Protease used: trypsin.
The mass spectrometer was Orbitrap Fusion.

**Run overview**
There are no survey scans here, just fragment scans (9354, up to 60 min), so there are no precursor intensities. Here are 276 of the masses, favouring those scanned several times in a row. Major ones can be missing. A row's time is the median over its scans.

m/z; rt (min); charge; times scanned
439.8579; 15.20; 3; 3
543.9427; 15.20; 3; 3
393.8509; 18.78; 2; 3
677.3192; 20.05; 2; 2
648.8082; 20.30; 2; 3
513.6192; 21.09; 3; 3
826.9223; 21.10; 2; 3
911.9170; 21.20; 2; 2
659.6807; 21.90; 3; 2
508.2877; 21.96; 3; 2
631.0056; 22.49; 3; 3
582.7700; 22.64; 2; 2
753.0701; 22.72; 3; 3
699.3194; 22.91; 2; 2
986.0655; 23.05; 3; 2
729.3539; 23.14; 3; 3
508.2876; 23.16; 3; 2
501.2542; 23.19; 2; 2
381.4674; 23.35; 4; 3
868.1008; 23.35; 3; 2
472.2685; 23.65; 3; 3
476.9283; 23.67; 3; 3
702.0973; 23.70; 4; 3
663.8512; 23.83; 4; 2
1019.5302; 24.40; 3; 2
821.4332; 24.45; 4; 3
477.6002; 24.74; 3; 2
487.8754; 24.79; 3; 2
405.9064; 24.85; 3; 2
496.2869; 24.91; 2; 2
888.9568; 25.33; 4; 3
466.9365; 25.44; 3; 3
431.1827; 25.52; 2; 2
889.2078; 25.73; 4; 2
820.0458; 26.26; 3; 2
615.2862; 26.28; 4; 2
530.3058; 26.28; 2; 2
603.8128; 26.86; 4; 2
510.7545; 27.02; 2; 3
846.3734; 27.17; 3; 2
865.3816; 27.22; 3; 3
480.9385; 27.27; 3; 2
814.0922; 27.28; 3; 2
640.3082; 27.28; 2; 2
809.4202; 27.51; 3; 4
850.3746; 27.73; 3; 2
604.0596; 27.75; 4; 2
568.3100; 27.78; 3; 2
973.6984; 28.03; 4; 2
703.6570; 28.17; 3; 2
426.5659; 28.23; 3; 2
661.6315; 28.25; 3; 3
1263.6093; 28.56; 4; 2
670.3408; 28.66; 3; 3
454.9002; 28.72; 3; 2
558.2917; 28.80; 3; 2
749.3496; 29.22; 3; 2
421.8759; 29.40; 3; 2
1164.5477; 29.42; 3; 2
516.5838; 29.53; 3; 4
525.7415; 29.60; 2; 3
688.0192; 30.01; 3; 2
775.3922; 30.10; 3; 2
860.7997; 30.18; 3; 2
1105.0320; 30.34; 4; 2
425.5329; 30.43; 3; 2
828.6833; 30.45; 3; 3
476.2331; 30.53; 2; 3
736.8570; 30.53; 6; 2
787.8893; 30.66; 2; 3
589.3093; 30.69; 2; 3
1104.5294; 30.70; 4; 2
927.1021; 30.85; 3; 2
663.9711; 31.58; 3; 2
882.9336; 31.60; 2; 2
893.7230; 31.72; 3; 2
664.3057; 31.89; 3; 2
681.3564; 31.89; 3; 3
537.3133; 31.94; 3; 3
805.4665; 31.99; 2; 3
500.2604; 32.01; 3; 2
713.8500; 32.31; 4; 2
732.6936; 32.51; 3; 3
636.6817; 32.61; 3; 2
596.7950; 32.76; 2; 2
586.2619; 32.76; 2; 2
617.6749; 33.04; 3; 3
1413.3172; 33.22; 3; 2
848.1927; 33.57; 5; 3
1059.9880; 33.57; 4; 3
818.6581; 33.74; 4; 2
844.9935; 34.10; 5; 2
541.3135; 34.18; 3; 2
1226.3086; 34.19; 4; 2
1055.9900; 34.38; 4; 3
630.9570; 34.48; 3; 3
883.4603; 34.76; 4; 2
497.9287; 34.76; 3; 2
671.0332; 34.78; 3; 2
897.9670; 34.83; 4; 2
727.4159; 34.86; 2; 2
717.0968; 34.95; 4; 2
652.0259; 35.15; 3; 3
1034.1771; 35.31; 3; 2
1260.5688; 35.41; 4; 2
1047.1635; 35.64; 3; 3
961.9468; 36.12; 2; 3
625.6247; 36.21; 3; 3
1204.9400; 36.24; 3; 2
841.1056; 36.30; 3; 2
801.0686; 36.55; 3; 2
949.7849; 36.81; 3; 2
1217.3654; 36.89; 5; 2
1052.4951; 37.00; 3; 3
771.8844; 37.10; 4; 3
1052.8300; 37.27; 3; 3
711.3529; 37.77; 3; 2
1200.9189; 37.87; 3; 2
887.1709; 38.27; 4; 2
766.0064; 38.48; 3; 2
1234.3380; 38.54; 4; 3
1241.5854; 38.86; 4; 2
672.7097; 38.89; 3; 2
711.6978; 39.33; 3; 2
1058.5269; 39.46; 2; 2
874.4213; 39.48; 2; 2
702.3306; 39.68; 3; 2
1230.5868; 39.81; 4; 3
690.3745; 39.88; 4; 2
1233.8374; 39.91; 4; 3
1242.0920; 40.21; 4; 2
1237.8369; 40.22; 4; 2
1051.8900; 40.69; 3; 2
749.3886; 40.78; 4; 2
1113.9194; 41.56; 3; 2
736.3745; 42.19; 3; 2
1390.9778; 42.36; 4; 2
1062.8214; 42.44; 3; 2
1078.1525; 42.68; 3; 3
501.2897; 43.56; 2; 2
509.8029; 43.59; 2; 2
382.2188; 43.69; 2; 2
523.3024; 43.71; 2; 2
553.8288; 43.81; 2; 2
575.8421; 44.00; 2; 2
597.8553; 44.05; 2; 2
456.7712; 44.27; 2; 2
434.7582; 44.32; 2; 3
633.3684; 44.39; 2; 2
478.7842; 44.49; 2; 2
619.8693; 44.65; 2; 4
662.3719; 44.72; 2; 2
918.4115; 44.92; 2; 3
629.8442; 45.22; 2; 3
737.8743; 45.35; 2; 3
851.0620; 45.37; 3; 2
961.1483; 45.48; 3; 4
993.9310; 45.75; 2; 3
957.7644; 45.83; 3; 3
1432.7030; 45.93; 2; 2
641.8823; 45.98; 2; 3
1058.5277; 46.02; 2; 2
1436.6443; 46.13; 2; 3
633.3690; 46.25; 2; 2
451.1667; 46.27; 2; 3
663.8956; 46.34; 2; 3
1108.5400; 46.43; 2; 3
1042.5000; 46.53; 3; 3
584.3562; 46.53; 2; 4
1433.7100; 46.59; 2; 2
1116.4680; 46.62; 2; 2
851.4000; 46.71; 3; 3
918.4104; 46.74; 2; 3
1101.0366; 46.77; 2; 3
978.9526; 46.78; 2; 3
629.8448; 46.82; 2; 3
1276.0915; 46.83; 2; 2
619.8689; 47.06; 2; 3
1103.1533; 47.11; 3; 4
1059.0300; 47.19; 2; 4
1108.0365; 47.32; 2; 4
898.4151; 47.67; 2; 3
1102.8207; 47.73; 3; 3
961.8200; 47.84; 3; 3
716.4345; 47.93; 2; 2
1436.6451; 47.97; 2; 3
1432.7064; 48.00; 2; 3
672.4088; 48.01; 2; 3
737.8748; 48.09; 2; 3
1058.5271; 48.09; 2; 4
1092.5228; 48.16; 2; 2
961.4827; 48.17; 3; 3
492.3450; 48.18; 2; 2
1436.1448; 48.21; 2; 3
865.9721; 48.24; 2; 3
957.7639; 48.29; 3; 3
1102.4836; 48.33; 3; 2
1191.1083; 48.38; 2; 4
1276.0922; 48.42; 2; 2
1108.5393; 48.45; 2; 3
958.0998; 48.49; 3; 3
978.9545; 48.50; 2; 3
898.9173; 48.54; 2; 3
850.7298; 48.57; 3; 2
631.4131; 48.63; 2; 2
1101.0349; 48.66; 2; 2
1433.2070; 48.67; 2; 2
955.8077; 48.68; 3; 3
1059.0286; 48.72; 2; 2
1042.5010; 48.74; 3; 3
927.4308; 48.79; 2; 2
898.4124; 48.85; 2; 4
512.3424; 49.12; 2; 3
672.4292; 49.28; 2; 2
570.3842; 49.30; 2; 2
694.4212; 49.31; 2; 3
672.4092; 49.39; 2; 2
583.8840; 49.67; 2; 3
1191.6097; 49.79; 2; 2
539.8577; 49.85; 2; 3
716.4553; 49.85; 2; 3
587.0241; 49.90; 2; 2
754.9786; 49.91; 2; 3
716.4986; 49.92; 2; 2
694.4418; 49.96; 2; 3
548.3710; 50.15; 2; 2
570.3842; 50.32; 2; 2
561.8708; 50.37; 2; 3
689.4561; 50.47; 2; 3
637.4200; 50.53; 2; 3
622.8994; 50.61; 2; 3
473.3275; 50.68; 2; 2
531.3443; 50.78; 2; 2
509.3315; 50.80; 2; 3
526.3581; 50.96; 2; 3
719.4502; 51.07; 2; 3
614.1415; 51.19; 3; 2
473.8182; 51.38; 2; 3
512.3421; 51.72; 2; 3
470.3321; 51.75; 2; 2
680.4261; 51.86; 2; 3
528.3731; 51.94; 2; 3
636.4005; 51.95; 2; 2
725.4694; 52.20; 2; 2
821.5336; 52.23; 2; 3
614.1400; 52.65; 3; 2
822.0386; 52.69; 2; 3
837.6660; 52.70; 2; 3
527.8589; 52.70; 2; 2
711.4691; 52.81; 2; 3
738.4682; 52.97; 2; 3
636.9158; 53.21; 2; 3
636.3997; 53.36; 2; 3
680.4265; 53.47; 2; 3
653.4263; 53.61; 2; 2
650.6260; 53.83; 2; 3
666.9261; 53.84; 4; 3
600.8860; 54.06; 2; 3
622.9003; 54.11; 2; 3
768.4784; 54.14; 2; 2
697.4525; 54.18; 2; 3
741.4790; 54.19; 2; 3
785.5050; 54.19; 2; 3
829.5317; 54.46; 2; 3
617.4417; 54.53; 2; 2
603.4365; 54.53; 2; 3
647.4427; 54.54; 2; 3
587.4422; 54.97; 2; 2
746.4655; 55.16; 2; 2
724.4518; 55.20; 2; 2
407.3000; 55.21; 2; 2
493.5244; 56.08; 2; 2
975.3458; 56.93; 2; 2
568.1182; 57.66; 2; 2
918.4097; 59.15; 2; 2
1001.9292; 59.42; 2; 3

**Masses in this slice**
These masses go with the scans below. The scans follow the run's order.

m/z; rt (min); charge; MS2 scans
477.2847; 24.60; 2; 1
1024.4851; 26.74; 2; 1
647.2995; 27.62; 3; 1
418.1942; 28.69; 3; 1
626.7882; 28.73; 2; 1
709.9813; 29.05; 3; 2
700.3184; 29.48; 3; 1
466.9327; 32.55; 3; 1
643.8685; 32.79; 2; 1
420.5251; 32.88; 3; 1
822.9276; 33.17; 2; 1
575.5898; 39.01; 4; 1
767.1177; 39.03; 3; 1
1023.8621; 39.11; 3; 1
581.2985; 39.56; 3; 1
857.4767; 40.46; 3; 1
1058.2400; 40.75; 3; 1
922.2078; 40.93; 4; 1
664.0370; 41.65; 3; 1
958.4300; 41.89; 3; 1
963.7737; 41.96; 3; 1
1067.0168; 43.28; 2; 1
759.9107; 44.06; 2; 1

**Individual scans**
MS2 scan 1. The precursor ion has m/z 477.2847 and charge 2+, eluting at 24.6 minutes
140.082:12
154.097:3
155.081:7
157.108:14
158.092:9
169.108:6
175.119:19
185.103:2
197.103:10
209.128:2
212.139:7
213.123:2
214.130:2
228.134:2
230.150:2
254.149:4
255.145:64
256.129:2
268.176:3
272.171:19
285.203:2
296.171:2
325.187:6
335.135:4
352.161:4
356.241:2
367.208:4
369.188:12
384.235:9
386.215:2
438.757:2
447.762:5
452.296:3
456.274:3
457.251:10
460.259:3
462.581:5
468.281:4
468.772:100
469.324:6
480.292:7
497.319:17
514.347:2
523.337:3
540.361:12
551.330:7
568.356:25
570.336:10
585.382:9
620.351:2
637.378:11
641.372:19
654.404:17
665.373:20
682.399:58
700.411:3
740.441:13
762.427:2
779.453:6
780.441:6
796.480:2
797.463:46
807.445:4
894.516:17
Peaks accounted for: y1+ 175.119, y2+ 272.171, y3+ 386.215, y4+ 457.251, y5+ 570.336, y6+ 641.372, y7+ 740.441, y8+ 797.463, b2+ 214.130, b4+ 384.235, b5+ 497.319, b6+ 568.356, b7+ 682.399, b8+ 779.453, y1-H2O+ 157.108, y1-NH3+ 158.092, y2-NH3+ 255.145, y3-NH3+ 369.188, y8-NH3+ 780.441, b2-NH3+ 197.103, b3-NH3+ 296.171, b4-NH3+ 367.208, b5-NH3+ 480.292, b6-NH3+ 551.330, b7-NH3+ 665.373, b8-NH3+ 762.427, a3+ 285.203, a4+ 356.241, a5+ 469.324, a6+ 540.361, a7+ 654.404, precursor-H2O++ 468.281, precursor-NH3++ 468.772, internal GVA 228.134
What it could be:
  RGVAIANPR 0.99

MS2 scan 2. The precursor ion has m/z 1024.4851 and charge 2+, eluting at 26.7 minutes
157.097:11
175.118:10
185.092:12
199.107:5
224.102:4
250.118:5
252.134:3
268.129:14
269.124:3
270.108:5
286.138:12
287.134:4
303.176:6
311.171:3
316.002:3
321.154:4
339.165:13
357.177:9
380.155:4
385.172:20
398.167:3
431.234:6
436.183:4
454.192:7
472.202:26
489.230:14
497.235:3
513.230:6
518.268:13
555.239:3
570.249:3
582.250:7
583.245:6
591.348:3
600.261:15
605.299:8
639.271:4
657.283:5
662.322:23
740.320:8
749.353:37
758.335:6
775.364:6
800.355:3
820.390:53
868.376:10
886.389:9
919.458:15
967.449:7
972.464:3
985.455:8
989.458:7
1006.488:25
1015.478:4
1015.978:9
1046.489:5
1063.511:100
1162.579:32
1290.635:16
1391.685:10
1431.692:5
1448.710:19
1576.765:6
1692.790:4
Peaks accounted for: y1+ 175.118, y2+ 303.176, y3+ 431.234, y4+ 518.268, y5+ 605.299, y6+ 662.322, y7+ 749.353, y8+ 820.390, y9+ 919.458, y10+ 1006.488, y11+ 1063.511, y12+ 1162.579, y13+ 1290.635, y14+ 1391.685, y15+ 1448.710, y16+ 1576.765, b2+ 185.092, b3+ 286.138, b4+ 357.177, b5+ 472.202, b6+ 600.261, b7+ 657.283, b8+ 758.335, b9+ 886.389, b10+ 985.455, y10-NH3+ 989.458, y11-NH3+ 1046.489, y15-NH3+ 1431.692, b3-H2O+ 268.129, b4-H2O+ 339.165, b5-H2O+ 454.192, b6-H2O+ 582.250, b7-H2O+ 639.271, b8-H2O+ 740.320, b9-H2O+ 868.376, b10-H2O+ 967.449, a2+ 157.097, precursor-H2O++ 1015.478, precursor-NH3++ 1015.978, internal PT 199.107, internal QGT-H2O 269.124, internal QGT 287.134, internal PTAD 385.172, internal PTADQ 513.230, internal PTADQG 570.249
What it could be:
  SPTADQGTQVGSVASGSSQQR 0.99

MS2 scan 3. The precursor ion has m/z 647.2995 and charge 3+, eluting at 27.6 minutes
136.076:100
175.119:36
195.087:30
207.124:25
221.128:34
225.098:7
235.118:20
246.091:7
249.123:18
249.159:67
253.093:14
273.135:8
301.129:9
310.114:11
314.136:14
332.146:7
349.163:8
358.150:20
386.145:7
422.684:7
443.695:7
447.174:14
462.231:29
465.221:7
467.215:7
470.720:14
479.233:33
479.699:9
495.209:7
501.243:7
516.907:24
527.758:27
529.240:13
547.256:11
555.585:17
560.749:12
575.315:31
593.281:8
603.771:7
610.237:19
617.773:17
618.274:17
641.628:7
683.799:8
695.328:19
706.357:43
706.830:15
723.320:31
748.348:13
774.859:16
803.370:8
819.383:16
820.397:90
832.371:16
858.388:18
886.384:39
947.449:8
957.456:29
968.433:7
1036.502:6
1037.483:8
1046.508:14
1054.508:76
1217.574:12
Peaks accounted for: no ion series assigned
What it could be: unassigned

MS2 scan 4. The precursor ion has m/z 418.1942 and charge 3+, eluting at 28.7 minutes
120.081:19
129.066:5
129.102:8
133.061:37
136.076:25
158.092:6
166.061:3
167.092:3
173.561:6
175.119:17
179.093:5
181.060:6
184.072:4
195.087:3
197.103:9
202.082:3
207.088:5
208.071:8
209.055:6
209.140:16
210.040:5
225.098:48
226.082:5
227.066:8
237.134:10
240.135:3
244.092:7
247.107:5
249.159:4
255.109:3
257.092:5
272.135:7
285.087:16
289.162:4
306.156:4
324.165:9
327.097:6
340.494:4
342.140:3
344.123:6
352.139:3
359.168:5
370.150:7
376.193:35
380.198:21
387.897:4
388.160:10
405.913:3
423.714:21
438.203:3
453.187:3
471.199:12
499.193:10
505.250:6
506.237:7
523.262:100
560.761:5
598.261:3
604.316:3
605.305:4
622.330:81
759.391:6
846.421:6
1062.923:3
Peaks accounted for: y1+ 175.119, y2+ 289.162, y3+ 376.193, y4+ 523.262, y5+ 622.330, y6+ 759.391, y6++ 380.198, y7+ 846.421, y7++ 423.714, y8++ 505.250, b2+ 244.092, y1-NH3+ 158.092, y2-NH3+ 272.135, y3-NH3+ 359.168, y4-NH3+ 506.237, y5-H2O+ 604.316, y5-NH3+ 605.305, y9-NH3++ 560.761, b2-H2O+ 226.082, b2-NH3+ 227.066, internal SN-H2O 184.072, internal SH-CO 197.103, internal SN 202.082, internal SH-H2O 207.088, internal HV-CO 209.140, internal SH 225.098, internal HV 237.134, internal SHV-H2O 306.156, internal SHV 324.165, internal YSH-H2O 370.150, internal YSH 388.160, imm(F) 120.081, imm(Y) 136.076
What it could be:
  DQYSHVFSNR 0.99

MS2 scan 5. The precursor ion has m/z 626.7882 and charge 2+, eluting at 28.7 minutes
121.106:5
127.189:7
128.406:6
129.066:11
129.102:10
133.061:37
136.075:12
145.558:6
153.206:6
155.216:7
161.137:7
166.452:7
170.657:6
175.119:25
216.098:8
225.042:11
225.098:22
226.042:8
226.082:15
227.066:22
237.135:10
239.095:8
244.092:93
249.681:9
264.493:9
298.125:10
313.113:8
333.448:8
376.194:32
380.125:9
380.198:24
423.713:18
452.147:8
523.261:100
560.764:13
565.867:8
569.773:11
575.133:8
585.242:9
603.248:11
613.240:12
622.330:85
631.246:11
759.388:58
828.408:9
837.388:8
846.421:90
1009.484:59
Same neutral mass as scan 4, in a different charge state and at about the same time. The peaks in common include that scan's y1+, y3+, y4+, y5+, y6+, y6++, y7+ and y7++.
Peaks accounted for: y1+ 175.119, y3+ 376.194, y4+ 523.261, y5+ 622.330, y6+ 759.388, y6++ 380.198, y7+ 846.421, y7++ 423.713, y8+ 1009.484, b2+ 244.092, b5+ 631.246, y7-H2O+ 828.408, y9-NH3++ 560.764, b2-H2O+ 226.082, b2-NH3+ 227.066, b5-H2O+ 613.240, a2+ 216.098, a5+ 603.248, internal SH 225.098, internal HV 237.135, imm(Y) 136.075
What it could be:
  DQYSHVFSNR 0.99

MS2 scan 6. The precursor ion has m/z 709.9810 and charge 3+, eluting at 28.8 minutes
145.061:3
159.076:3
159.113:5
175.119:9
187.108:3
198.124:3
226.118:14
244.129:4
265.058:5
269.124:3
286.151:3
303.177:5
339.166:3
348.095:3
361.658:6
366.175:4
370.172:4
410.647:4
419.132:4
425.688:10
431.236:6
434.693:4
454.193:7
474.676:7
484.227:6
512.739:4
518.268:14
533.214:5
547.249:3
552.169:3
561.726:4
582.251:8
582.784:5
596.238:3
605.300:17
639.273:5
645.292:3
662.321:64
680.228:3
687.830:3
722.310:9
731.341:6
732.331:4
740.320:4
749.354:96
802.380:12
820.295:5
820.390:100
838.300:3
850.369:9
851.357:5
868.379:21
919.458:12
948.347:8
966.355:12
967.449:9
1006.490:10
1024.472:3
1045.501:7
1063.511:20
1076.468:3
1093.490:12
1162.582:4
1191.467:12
Relative to scan 2, this peptide measures about 79.97 Da heavier. The peaks in common include scan 2's y5+, y6+, y7+, y8+, y9+, y10+, y11+ and y12+. Moved by the same mass: that scan's b2+ to 265.058, b5+ to 552.169, b6+ to 680.228, b8+ to 838.300, b9+ to 966.355.
Peaks accounted for: y1+ 175.119, y2+ 303.177, y3+ 431.236, y4+ 518.268, y5+ 605.300, y6+ 662.321, y7+ 749.354, y8+ 820.390, y9+ 919.458, y10+ 1006.490, y11+ 1063.511, y12+ 1162.582, b2+ 265.058, b5+ 552.169, b6+ 680.228, b8+ 838.300, b9+ 966.355, y2-NH3+ 286.151, y6-NH3+ 645.292, y7-H2O+ 731.341, y7-NH3+ 732.331, y7-H2O++ 366.175, y8-H2O+ 802.380, y11-H2O+ 1045.501, y14-NH3++ 687.830, b3-H2O+ 348.095, b4-H3PO4+ 339.166, b4-H2O+ 419.132, b5-H3PO4+ 454.193, b6-H3PO4+ 582.251, b7-H3PO4+ 639.273, b8-H3PO4+ 740.320, b9-H3PO4+ 868.379, b9-H2O+ 948.347, b10-H3PO4+ 967.449, b11-H3PO4+ 1024.472, b12-H2O+ 1191.467, internal GS 145.061, internal GT 159.076, internal SV-CO 159.113, internal SV 187.108, internal VGS-H2O 226.118, internal VGS 244.129
What it could be:
  S(ph)PTADQGTQVGSVASGSSQQR 0.95

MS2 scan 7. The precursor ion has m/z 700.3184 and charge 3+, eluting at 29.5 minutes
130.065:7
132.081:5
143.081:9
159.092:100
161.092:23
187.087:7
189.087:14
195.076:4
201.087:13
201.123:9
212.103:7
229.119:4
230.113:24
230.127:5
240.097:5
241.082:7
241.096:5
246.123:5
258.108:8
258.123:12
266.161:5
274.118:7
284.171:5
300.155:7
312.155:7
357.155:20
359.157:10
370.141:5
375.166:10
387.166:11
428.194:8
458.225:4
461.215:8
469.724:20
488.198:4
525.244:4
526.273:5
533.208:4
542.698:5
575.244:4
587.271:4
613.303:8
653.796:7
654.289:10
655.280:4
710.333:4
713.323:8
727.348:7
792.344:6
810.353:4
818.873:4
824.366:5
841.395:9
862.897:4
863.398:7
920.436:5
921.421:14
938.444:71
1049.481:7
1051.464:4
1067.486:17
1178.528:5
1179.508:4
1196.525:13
Peaks accounted for: no ion series assigned
What it could be: not identified

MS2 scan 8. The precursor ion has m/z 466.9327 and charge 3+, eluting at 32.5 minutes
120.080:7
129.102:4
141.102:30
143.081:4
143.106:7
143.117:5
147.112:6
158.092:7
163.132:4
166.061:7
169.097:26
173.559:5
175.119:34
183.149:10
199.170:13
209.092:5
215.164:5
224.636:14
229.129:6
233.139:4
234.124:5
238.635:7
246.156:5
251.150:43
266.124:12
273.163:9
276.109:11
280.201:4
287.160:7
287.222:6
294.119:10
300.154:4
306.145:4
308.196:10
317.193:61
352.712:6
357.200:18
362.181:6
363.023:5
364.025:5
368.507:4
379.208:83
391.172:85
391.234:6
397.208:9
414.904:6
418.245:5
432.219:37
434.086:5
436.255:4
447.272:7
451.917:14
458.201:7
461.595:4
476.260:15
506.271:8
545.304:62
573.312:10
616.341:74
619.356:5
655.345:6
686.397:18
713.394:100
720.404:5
Peaks accounted for: y1+ 175.119, y2+ 246.156, y3+ 317.193, y4+ 432.219, y5+ 545.304, y6+ 616.341, y7+ 713.394, y7++ 357.200, b2+ 251.150, b3+ 379.208, b4+ 476.260, b4++ 238.635, b5+ 573.312, b5++ 287.160, b6+ 686.397, y1-NH3+ 158.092, y2-NH3+ 229.129, b2-H2O+ 233.139, b3-NH3+ 362.181, internal PA-CO 141.102, internal AA 143.081, internal PA 169.097, internal HQ 266.124, internal ALD 300.154, internal PPL 308.196, internal PALD 397.208, internal QPPL 436.255
What it could be:
  IHQPPLPALDAAR 0.99

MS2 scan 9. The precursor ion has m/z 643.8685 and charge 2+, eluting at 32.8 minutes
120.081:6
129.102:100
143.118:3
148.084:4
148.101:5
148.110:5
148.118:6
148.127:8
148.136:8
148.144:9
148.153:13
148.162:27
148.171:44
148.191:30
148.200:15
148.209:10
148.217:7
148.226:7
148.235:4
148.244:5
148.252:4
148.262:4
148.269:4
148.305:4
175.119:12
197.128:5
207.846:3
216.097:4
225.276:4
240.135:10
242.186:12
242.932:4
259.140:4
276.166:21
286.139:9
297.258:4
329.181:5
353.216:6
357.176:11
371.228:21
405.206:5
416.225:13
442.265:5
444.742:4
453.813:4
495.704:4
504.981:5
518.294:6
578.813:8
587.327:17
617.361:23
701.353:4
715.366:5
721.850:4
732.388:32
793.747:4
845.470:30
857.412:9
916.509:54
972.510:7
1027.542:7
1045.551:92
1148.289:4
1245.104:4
Peaks accounted for: y1+ 175.119, y2+ 276.166, y3+ 405.206, y4+ 518.294, y5+ 617.361, y6+ 732.388, y7+ 845.470, y8+ 916.509, y9+ 1045.551, y10++ 587.327, b2+ 242.186, b3+ 371.228, b4+ 442.265, y2-NH3+ 259.140, y6-NH3+ 715.366, y9-H2O+ 1027.542, y10-NH3++ 578.813, b3-H2O+ 353.216, internal KEA 329.181
What it could be:
  LKEAIDVLETR 0.99

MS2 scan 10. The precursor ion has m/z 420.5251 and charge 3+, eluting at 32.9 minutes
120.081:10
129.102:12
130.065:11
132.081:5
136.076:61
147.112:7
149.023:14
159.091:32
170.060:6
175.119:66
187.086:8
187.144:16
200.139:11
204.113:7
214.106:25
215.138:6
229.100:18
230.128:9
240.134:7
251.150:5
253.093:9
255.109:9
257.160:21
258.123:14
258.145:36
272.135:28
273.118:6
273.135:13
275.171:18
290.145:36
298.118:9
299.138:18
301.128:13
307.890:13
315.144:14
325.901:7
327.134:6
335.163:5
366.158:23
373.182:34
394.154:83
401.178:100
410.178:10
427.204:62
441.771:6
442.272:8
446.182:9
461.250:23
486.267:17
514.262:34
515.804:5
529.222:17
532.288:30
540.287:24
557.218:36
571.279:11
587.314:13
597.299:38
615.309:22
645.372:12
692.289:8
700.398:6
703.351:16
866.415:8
Peaks accounted for: y1+ 175.119, y2+ 290.145, y3+ 427.204, y3++ 214.106, y4+ 540.287, y5+ 703.351, y6+ 866.415, y7+++ 335.163, b3+ 394.154, b4+ 557.218, y2-H2O+ 272.135, y2-NH3+ 273.118, y3-NH3+ 410.178, a2+ 229.100, a3+ 366.158, a4+ 529.222, imm(Y) 136.076
What it could be:
  C(pyrocam)LHYYIHDR 0.70

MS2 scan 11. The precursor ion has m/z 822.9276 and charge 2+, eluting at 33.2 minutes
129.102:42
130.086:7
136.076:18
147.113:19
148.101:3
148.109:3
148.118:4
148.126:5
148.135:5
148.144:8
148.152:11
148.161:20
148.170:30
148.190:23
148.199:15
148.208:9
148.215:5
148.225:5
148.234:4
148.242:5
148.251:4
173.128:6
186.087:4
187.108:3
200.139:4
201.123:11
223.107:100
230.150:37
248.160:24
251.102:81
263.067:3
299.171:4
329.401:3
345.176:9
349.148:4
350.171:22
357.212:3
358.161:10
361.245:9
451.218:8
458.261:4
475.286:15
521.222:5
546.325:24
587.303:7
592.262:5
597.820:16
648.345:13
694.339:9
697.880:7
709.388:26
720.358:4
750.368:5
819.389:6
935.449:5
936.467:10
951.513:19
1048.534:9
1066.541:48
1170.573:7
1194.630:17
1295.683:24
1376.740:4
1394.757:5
Peaks accounted for: y1+ 147.113, y2+ 248.160, y3+ 361.245, y4+ 475.286, y5+ 546.325, y6+ 709.388, y8+ 951.513, y9+ 1066.541, y10+ 1194.630, y10++ 597.820, y11+ 1295.683, y11++ 648.345, y12+ 1394.757, y12++ 697.880, b2+ 251.102, b3+ 350.171, b4+ 451.218, b6+ 694.339, b8+ 936.467, b10+ 1170.573, y1-H2O+ 129.102, y1-NH3+ 130.086, y2-H2O+ 230.150, y4-NH3+ 458.261, y9-H2O+ 1048.534, y12-H2O+ 1376.740, a2+ 223.107, internal VT-CO 173.128, internal AN 186.087, internal VT 201.123, internal ANL 299.171, internal TKD 345.176, internal YAN 349.148, internal DEL 358.161, internal DELY 521.222, imm(Y) 136.076
What it could be:
  SYVTKDELYANLTK 0.99

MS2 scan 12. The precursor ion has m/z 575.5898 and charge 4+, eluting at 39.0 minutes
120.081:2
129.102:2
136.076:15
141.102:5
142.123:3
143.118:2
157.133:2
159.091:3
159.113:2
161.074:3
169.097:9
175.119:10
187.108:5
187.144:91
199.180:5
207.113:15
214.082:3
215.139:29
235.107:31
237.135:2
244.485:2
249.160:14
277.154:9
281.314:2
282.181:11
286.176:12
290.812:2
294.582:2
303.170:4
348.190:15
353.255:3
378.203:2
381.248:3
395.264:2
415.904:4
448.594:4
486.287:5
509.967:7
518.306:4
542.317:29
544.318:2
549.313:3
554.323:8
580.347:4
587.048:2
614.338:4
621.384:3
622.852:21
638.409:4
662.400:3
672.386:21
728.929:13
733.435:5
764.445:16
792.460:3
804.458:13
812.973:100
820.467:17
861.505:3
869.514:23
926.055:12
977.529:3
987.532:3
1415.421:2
Peaks accounted for: y1+ 175.119, y5+ 638.409, y9++ 554.323, y10++ 622.852, y11++ 672.386, y11+++ 448.594, y12++ 728.929, y12+++ 486.287, y13++ 764.445, y13+++ 509.967, y14++ 812.973, y14+++ 542.317, y15++ 869.514, y16++ 926.055, y19+++ 733.435, b2+ 215.139, b3+ 286.176, y5-NH3+ 621.384, y8-NH3+ 977.529, y10-NH3++ 614.338, y14-NH3++ 804.458, b5-H2O+ 544.318, a2+ 187.144, internal PA-CO 141.102, internal PA 169.097, internal AY-CO 207.113, internal AY 235.107, internal VH 237.135, internal YI-CO 249.160, internal YI 277.154, internal LPA 282.181, internal LAY 348.190, internal PAIV 381.248, internal ILPA 395.264, internal PAIVH 518.306, imm(Y) 136.076
What it could be:
  TLAYILPAIVHINNQPPIRR 0.99

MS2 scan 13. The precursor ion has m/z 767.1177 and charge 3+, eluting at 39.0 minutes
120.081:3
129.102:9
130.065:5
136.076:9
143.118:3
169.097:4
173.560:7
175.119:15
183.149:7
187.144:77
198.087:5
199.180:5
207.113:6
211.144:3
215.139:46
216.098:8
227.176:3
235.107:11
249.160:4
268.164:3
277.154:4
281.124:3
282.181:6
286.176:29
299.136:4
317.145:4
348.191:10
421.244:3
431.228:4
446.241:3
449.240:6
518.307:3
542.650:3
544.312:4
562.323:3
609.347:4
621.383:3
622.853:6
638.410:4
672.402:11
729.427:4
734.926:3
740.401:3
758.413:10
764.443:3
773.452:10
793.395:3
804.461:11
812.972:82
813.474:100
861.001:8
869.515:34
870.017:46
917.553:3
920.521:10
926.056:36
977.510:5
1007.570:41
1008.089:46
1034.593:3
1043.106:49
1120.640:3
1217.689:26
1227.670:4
Same neutral mass as scan 12, in a different charge state and at about the same time. The peaks in common include scan 12's b3+, y1+, y5+, y10++, y13++, y14++, y15++ and y16++.
Peaks accounted for: y1+ 175.119, y5+ 638.410, y10++ 622.853, y13++ 764.443, y14++ 812.972, y15++ 869.515, y16++ 926.056, y18++ 1043.106, b2+ 215.139, b3+ 286.176, b4+ 449.240, b5+ 562.323, y5-NH3+ 621.383, y10-NH3+ 1227.670, y14-NH3++ 804.461, y15-NH3++ 861.001, y18-NH3++ 1034.593, b3-H2O+ 268.164, b4-H2O+ 431.228, b5-H2O+ 544.312, a2+ 187.144, a4+ 421.244, internal PA 169.097, internal LP-CO 183.149, internal IL-CO 199.180, internal AY-CO 207.113, internal LP 211.144, internal IL 227.176, internal AY 235.107, internal YI-CO 249.160, internal YI 277.154, internal LPA 282.181, internal LAY 348.191, internal PAIVH 518.307, imm(Y) 136.076, y14++ iso1 813.474, y15++ iso1 870.017
What it could be:
  TLAYILPAIVHINNQPPIRR 0.90

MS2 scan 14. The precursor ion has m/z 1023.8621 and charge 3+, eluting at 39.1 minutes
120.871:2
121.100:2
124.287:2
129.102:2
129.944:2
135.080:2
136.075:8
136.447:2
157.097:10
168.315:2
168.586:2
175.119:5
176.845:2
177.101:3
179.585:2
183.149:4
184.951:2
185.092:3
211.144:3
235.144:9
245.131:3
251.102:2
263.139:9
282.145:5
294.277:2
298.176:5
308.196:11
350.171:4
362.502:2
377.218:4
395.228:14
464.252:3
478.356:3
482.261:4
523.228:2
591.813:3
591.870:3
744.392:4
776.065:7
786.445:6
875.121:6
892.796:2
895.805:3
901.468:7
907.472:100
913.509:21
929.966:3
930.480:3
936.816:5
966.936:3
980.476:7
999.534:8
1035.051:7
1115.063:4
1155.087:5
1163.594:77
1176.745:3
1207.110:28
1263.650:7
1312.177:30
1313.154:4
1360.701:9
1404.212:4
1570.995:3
Peaks accounted for: y1+ 175.119, y7+ 786.445, y16++ 913.509, y18++ 999.534, y19++ 1035.051, y20++ 1115.063, y21++ 1163.594, y22++ 1207.110, y23++ 1263.650, y24++ 1312.177, y25++ 1360.701, y25+++ 907.472, y26++ 1404.212, b2+ 263.139, b3+ 350.171, b7+ 744.392, y21-NH3++ 1155.087, b2-H2O+ 245.131, a2+ 235.144, internal SP-CO 157.097, internal PL-CO 183.149, internal SP 185.092, internal PL 211.144, internal YS 251.102, internal SPP 282.145, internal PLS 298.176, internal PPL 308.196, internal SPPL 395.228, imm(Y) 136.075
What it could be:
  VYSPPLSPC(cam)AGDTQLERPTTLPSSLLNR 0.90

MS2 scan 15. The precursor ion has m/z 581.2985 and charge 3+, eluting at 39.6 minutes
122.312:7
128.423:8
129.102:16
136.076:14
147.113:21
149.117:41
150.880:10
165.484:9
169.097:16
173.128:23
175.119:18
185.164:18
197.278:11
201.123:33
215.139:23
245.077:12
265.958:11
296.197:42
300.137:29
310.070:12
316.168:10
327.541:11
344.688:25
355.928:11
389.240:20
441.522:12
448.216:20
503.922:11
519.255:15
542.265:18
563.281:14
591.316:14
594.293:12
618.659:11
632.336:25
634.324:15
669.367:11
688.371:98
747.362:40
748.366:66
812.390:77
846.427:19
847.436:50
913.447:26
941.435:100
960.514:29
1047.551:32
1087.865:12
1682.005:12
Peaks accounted for: y1+ 147.113, y3+ 389.240, y5+ 591.316, y6+ 688.371, y6++ 344.688, b6+ 812.390, b7+ 941.435, y1-H2O+ 129.102, b8-NH3++ 519.255, a7+ 913.447, internal PAM 300.137, internal AML 316.168, internal PAMLE 542.265, imm(Y) 136.076
What it could be:
  YRYTLDELPAMLEK 0.90

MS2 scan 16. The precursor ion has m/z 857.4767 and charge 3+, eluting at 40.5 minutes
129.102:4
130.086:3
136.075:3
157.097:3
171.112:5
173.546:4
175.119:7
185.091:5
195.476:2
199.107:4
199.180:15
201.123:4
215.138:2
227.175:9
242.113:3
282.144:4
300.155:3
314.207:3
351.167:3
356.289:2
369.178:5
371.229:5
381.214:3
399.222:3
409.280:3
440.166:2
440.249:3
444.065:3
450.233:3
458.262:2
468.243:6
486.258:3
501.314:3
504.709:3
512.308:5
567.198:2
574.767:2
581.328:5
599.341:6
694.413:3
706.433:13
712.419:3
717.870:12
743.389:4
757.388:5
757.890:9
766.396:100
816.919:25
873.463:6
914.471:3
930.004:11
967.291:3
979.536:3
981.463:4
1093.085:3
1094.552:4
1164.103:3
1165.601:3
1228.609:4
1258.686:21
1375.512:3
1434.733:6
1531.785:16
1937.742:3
Peaks accounted for: y9+ 1094.552, y10+ 1165.601, y13+ 1434.733, y13++ 717.870, y14+ 1531.785, y14++ 766.396, y15++ 816.919, y16++ 873.463, y17++ 930.004, y18++ 979.536, b2+ 227.175, b3+ 314.207, b5+ 512.308, b7+ 712.419, y1-H2O+ 129.102, y1-NH3+ 130.086, y2-NH3+ 201.123, y14-H2O++ 757.388, y14-NH3++ 757.890, b7-H2O+ 694.413, a2+ 199.180, internal SP-CO 157.097, internal PT-CO 171.112, internal SP 185.091, internal PT 199.107, internal LT 215.138, internal PTT-H2O 282.144, internal PTT 300.155, internal ISPT 399.222, imm(Y) 136.075
What it could be:
  IISPTTVLLTPPATALSYRNENAK 0.99

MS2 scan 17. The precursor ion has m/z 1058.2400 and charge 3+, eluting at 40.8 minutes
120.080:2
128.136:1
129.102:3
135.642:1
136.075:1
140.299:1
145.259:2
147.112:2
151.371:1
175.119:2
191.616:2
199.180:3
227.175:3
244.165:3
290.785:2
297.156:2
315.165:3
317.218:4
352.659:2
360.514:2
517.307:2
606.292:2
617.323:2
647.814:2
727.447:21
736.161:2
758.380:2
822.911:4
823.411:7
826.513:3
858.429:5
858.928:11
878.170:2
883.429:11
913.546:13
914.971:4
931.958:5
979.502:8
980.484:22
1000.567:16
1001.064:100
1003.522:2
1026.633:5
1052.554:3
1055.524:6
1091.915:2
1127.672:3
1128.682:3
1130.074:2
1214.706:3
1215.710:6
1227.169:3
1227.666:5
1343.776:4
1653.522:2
Peaks accounted for: y1+ 175.119, y5+ 517.307, y7+ 727.447, y8+ 826.513, y9+ 913.546, y10+ 1026.633, y11+ 1127.672, y12+ 1214.706, y13+ 1343.776, y23++ 1227.169, b3+ 315.165, b5+ 606.292, b14++ 822.911, b15++ 858.429, b16++ 914.971, b17++ 979.502, b20++ 1130.074, b3-H2O+ 297.156, imm(F) 120.080, imm(Y) 136.075, b14++ iso1 823.411, b15++ iso1 858.928, y11+ iso1 1128.682, y12+ iso1 1215.710, y23++ iso1 1227.666
What it could be:
  VTNYQLHFRPTDTAALQ(deam)STLSVPLGVVSR selected as M+1 0.50
  VTNYQLHFRPTDTAALQSTLSVPLGVVSR selected as M+2 0.40
Deamidation and a 13C precursor both add about 1 Da.

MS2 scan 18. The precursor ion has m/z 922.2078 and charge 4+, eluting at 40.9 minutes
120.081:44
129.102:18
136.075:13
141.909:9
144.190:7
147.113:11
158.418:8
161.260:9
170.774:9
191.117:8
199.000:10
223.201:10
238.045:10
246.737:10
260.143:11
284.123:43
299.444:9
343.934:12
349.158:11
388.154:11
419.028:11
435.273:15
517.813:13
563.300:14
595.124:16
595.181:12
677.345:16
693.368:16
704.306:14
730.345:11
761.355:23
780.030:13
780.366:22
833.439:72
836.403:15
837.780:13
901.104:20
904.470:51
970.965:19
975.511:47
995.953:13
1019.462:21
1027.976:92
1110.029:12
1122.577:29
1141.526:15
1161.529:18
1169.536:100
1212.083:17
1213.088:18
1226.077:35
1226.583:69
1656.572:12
Peaks accounted for: y1+ 147.113, y5+ 563.300, y6+ 677.345, y8+ 833.439, y9+ 904.470, y10+ 975.511, y11+ 1122.577, b19++ 1027.976, b22++ 1169.536, b22+++ 780.030, b23++ 1226.077, y1-H2O+ 129.102, b19-NH3++ 1019.462, internal PEG 284.123, imm(F) 120.081, imm(Y) 136.075, b22+++ iso1 780.366, b23++ iso1 1226.583
What it could be:
  SPNC(cam)QGLMHLSGRPVAAYDPEGLIFAAGVNSESIK 0.90

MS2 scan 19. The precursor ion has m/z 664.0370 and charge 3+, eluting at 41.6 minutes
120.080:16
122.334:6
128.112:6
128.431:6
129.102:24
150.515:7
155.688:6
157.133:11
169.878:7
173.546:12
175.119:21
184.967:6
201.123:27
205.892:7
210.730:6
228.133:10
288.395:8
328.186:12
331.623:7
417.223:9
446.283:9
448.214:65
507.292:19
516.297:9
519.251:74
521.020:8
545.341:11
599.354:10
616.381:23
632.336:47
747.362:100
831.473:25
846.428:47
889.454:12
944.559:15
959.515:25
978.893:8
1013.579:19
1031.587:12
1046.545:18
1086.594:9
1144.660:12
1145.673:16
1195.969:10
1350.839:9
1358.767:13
Peaks accounted for: y1+ 175.119, y4+ 448.214, y5+ 519.251, y6+ 632.336, y7+ 747.362, y8+ 846.428, y9+ 959.515, y10+ 1046.545, b5+ 616.381, b7+ 831.473, b8+ 944.559, b9+ 1031.587, b9++ 516.297, b10+ 1144.660, b12+ 1358.767, b5-NH3+ 599.354, b9-H2O+ 1013.579, b9-H2O++ 507.292, internal IS 201.123, internal LN 228.133, internal LVD 328.186, imm(F) 120.080, b10+ iso1 1145.673
What it could be:
  KFLNISQLSLVDLAGSER 0.99

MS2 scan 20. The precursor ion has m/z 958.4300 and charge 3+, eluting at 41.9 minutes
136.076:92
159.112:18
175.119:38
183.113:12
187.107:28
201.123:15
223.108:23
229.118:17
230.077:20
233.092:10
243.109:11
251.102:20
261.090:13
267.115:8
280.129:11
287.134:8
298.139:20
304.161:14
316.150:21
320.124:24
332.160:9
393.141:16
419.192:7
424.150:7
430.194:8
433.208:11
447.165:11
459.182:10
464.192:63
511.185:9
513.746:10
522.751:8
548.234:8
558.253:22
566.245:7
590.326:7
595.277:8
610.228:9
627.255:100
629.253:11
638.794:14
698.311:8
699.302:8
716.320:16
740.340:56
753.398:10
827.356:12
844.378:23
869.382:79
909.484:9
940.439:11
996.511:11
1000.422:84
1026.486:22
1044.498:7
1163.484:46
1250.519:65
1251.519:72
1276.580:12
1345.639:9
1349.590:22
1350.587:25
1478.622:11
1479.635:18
Peaks accounted for: y1+ 175.119, y2+ 304.161, y3+ 464.192, y4+ 627.255, y5+ 740.340, y6+ 869.382, y7+ 1000.422, y8+ 1163.484, y9+ 1250.519, y10+ 1349.590, y11+ 1478.622, b2+ 187.107, b3+ 316.150, b4+ 430.194, b5+ 558.253, b7+ 716.320, b8+ 844.378, b10+ 1044.498, y2-NH3+ 287.134, y3-NH3+ 447.165, y4-NH3+ 610.228, b3-H2O+ 298.139, b7-H2O+ 698.311, b8-NH3+ 827.356, b9-NH3+ 940.439, b10-H2O+ 1026.486, b12-H2O+ 1276.580, a2+ 159.112, internal LS-H2O 183.113, internal LS 201.123, internal SY-CO 223.108, internal VE 229.118, internal SY-H2O 233.092, internal NQ 243.109, internal SY 251.102, internal ME 261.090, internal SENQ 459.182, internal SYME 511.185, imm(Y) 136.076, y9+ iso1 1251.519, y10+ iso1 1350.587, y11+ iso1 1479.635
What it could be:
  VSENQSAQLSYSVEVSYMEIYC(cam)ER selected as M+2 0.99

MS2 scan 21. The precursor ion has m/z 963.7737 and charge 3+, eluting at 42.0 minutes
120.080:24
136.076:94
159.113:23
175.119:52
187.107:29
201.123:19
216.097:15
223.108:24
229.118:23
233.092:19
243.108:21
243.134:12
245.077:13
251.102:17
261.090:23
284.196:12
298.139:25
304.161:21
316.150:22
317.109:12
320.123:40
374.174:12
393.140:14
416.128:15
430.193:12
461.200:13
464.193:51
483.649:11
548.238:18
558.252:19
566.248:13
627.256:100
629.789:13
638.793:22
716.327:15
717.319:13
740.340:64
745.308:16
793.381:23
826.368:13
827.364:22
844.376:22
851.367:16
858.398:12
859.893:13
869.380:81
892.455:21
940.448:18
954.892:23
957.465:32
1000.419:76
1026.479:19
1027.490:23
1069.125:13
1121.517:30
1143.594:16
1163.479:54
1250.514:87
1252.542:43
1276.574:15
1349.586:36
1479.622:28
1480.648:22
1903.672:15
Peaks accounted for: y1+ 175.119, y2+ 304.161, y3+ 464.193, y4+ 627.256, y5+ 740.340, y6+ 869.380, b2+ 187.107, b3+ 316.150, b4+ 430.193, b5+ 558.252, b7+ 716.327, b8+ 844.376, b9+ 957.465, y6-H2O+ 851.367, b3-H2O+ 298.139, b8-H2O+ 826.368, b10-H2O+ 1026.479, b12-H2O+ 1276.574, a2+ 159.113, internal LS 201.123, internal QS 216.097, internal SY-CO 223.108, internal VE 229.118, internal SY-H2O 233.092, internal NQ 243.108, internal EI 243.134, internal SY 251.102, imm(Y) 136.076, b10-H2O+ iso1 1027.490
What it could be:
  VSENQSAQLSYSVEVSYM(ox)EIYC(cam)ER selected as M+2 0.90

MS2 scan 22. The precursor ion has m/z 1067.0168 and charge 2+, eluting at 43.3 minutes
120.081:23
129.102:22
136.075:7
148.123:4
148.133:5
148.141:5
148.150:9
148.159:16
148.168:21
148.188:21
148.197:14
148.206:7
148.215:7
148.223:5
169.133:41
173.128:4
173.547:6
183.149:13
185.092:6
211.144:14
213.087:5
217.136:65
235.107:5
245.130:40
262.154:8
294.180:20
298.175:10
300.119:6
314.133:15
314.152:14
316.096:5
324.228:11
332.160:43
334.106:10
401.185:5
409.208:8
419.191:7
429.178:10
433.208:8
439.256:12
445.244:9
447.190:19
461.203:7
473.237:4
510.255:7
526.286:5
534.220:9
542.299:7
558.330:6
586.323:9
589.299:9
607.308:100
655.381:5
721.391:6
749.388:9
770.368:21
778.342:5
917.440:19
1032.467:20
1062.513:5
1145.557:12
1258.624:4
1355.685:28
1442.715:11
Peaks accounted for: y2+ 294.180, y3+ 409.208, y4+ 510.255, y5+ 607.308, y6+ 770.368, y7+ 917.440, y8+ 1032.467, y9+ 1145.557, y10+ 1258.624, y11+ 1355.685, y12+ 1442.715, b2+ 245.130, b3+ 332.160, b4+ 447.190, b7+ 778.342, y1-H2O+ 129.102, y5-H2O+ 589.299, b3-H2O+ 314.152, b4-H2O+ 429.178, a2+ 217.136, internal PI-CO 183.149, internal SP 185.092, internal PI 211.144, internal DP 213.087, internal FS 235.107, internal SPI 298.175, internal SDP 300.119, internal PTD 314.133, internal MSD-H2O 316.096, internal PII 324.228, internal MSD 334.106, internal PIID 439.256, internal FSPI 445.244, internal PTDF 461.203, internal PFSPI 542.299, internal PIIDF 586.323, internal PFSPII 655.381, internal PIIDFY 749.388, imm(F) 120.081, imm(Y) 136.075
What it could be:
  LMSDPFSPIIDFYPTDFK 0.99

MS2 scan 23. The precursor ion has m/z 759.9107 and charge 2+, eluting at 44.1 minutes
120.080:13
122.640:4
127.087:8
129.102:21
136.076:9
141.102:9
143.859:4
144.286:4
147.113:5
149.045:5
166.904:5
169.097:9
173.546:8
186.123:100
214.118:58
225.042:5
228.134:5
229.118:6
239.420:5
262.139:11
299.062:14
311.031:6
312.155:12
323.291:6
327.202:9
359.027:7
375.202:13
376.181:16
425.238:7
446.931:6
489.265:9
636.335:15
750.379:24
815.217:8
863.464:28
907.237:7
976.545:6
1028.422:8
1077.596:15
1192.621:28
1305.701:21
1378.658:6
Peaks accounted for: y1+ 147.113, y2+ 262.139, y3+ 376.181, y4+ 489.265, y5+ 636.335, y6+ 750.379, y7+ 863.464, y8+ 976.545, y9+ 1077.596, y10+ 1192.621, y11+ 1305.701, b2+ 214.118, b3+ 327.202, y1-H2O+ 129.102, a2+ 186.123, internal LN 228.134, internal ID 229.118, internal LNF 375.202, imm(F) 120.080
What it could be:
  NVIDTILNFINDK 0.99

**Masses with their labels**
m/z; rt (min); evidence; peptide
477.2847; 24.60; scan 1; RGVAIANPR
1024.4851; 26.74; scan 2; SPTADQGTQVGSVASGSSQQR
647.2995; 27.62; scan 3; unassigned
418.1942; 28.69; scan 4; DQYSHVFSNR
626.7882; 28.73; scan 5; DQYSHVFSNR
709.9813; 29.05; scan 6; S(ph)PTADQGTQVGSVASGSSQQR
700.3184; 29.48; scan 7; unassigned
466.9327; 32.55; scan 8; IHQPPLPALDAAR
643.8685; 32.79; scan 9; LKEAIDVLETR
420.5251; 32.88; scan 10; C(pyrocam)LHYYIHDR (uncertain)
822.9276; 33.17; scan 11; SYVTKDELYANLTK
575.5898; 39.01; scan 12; TLAYILPAIVHINNQPPIRR
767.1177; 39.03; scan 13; TLAYILPAIVHINNQPPIRR
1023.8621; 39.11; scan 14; VYSPPLSPC(cam)AGDTQLERPTTLPSSLLNR
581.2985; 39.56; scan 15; YRYTLDELPAMLEK
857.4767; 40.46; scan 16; IISPTTVLLTPPATALSYRNENAK
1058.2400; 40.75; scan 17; VTNYQLHFRPTDTAALQ(deam)STLSVPLGVVSR selected as M+1 (uncertain)
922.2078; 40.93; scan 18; SPNC(cam)QGLMHLSGRPVAAYDPEGLIFAAGVNSESIK
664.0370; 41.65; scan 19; KFLNISQLSLVDLAGSER
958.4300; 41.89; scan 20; VSENQSAQLSYSVEVSYMEIYC(cam)ER selected as M+2
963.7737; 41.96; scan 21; VSENQSAQLSYSVEVSYM(ox)EIYC(cam)ER selected as M+2
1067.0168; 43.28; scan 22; LMSDPFSPIIDFYPTDFK
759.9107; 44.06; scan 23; NVIDTILNFINDK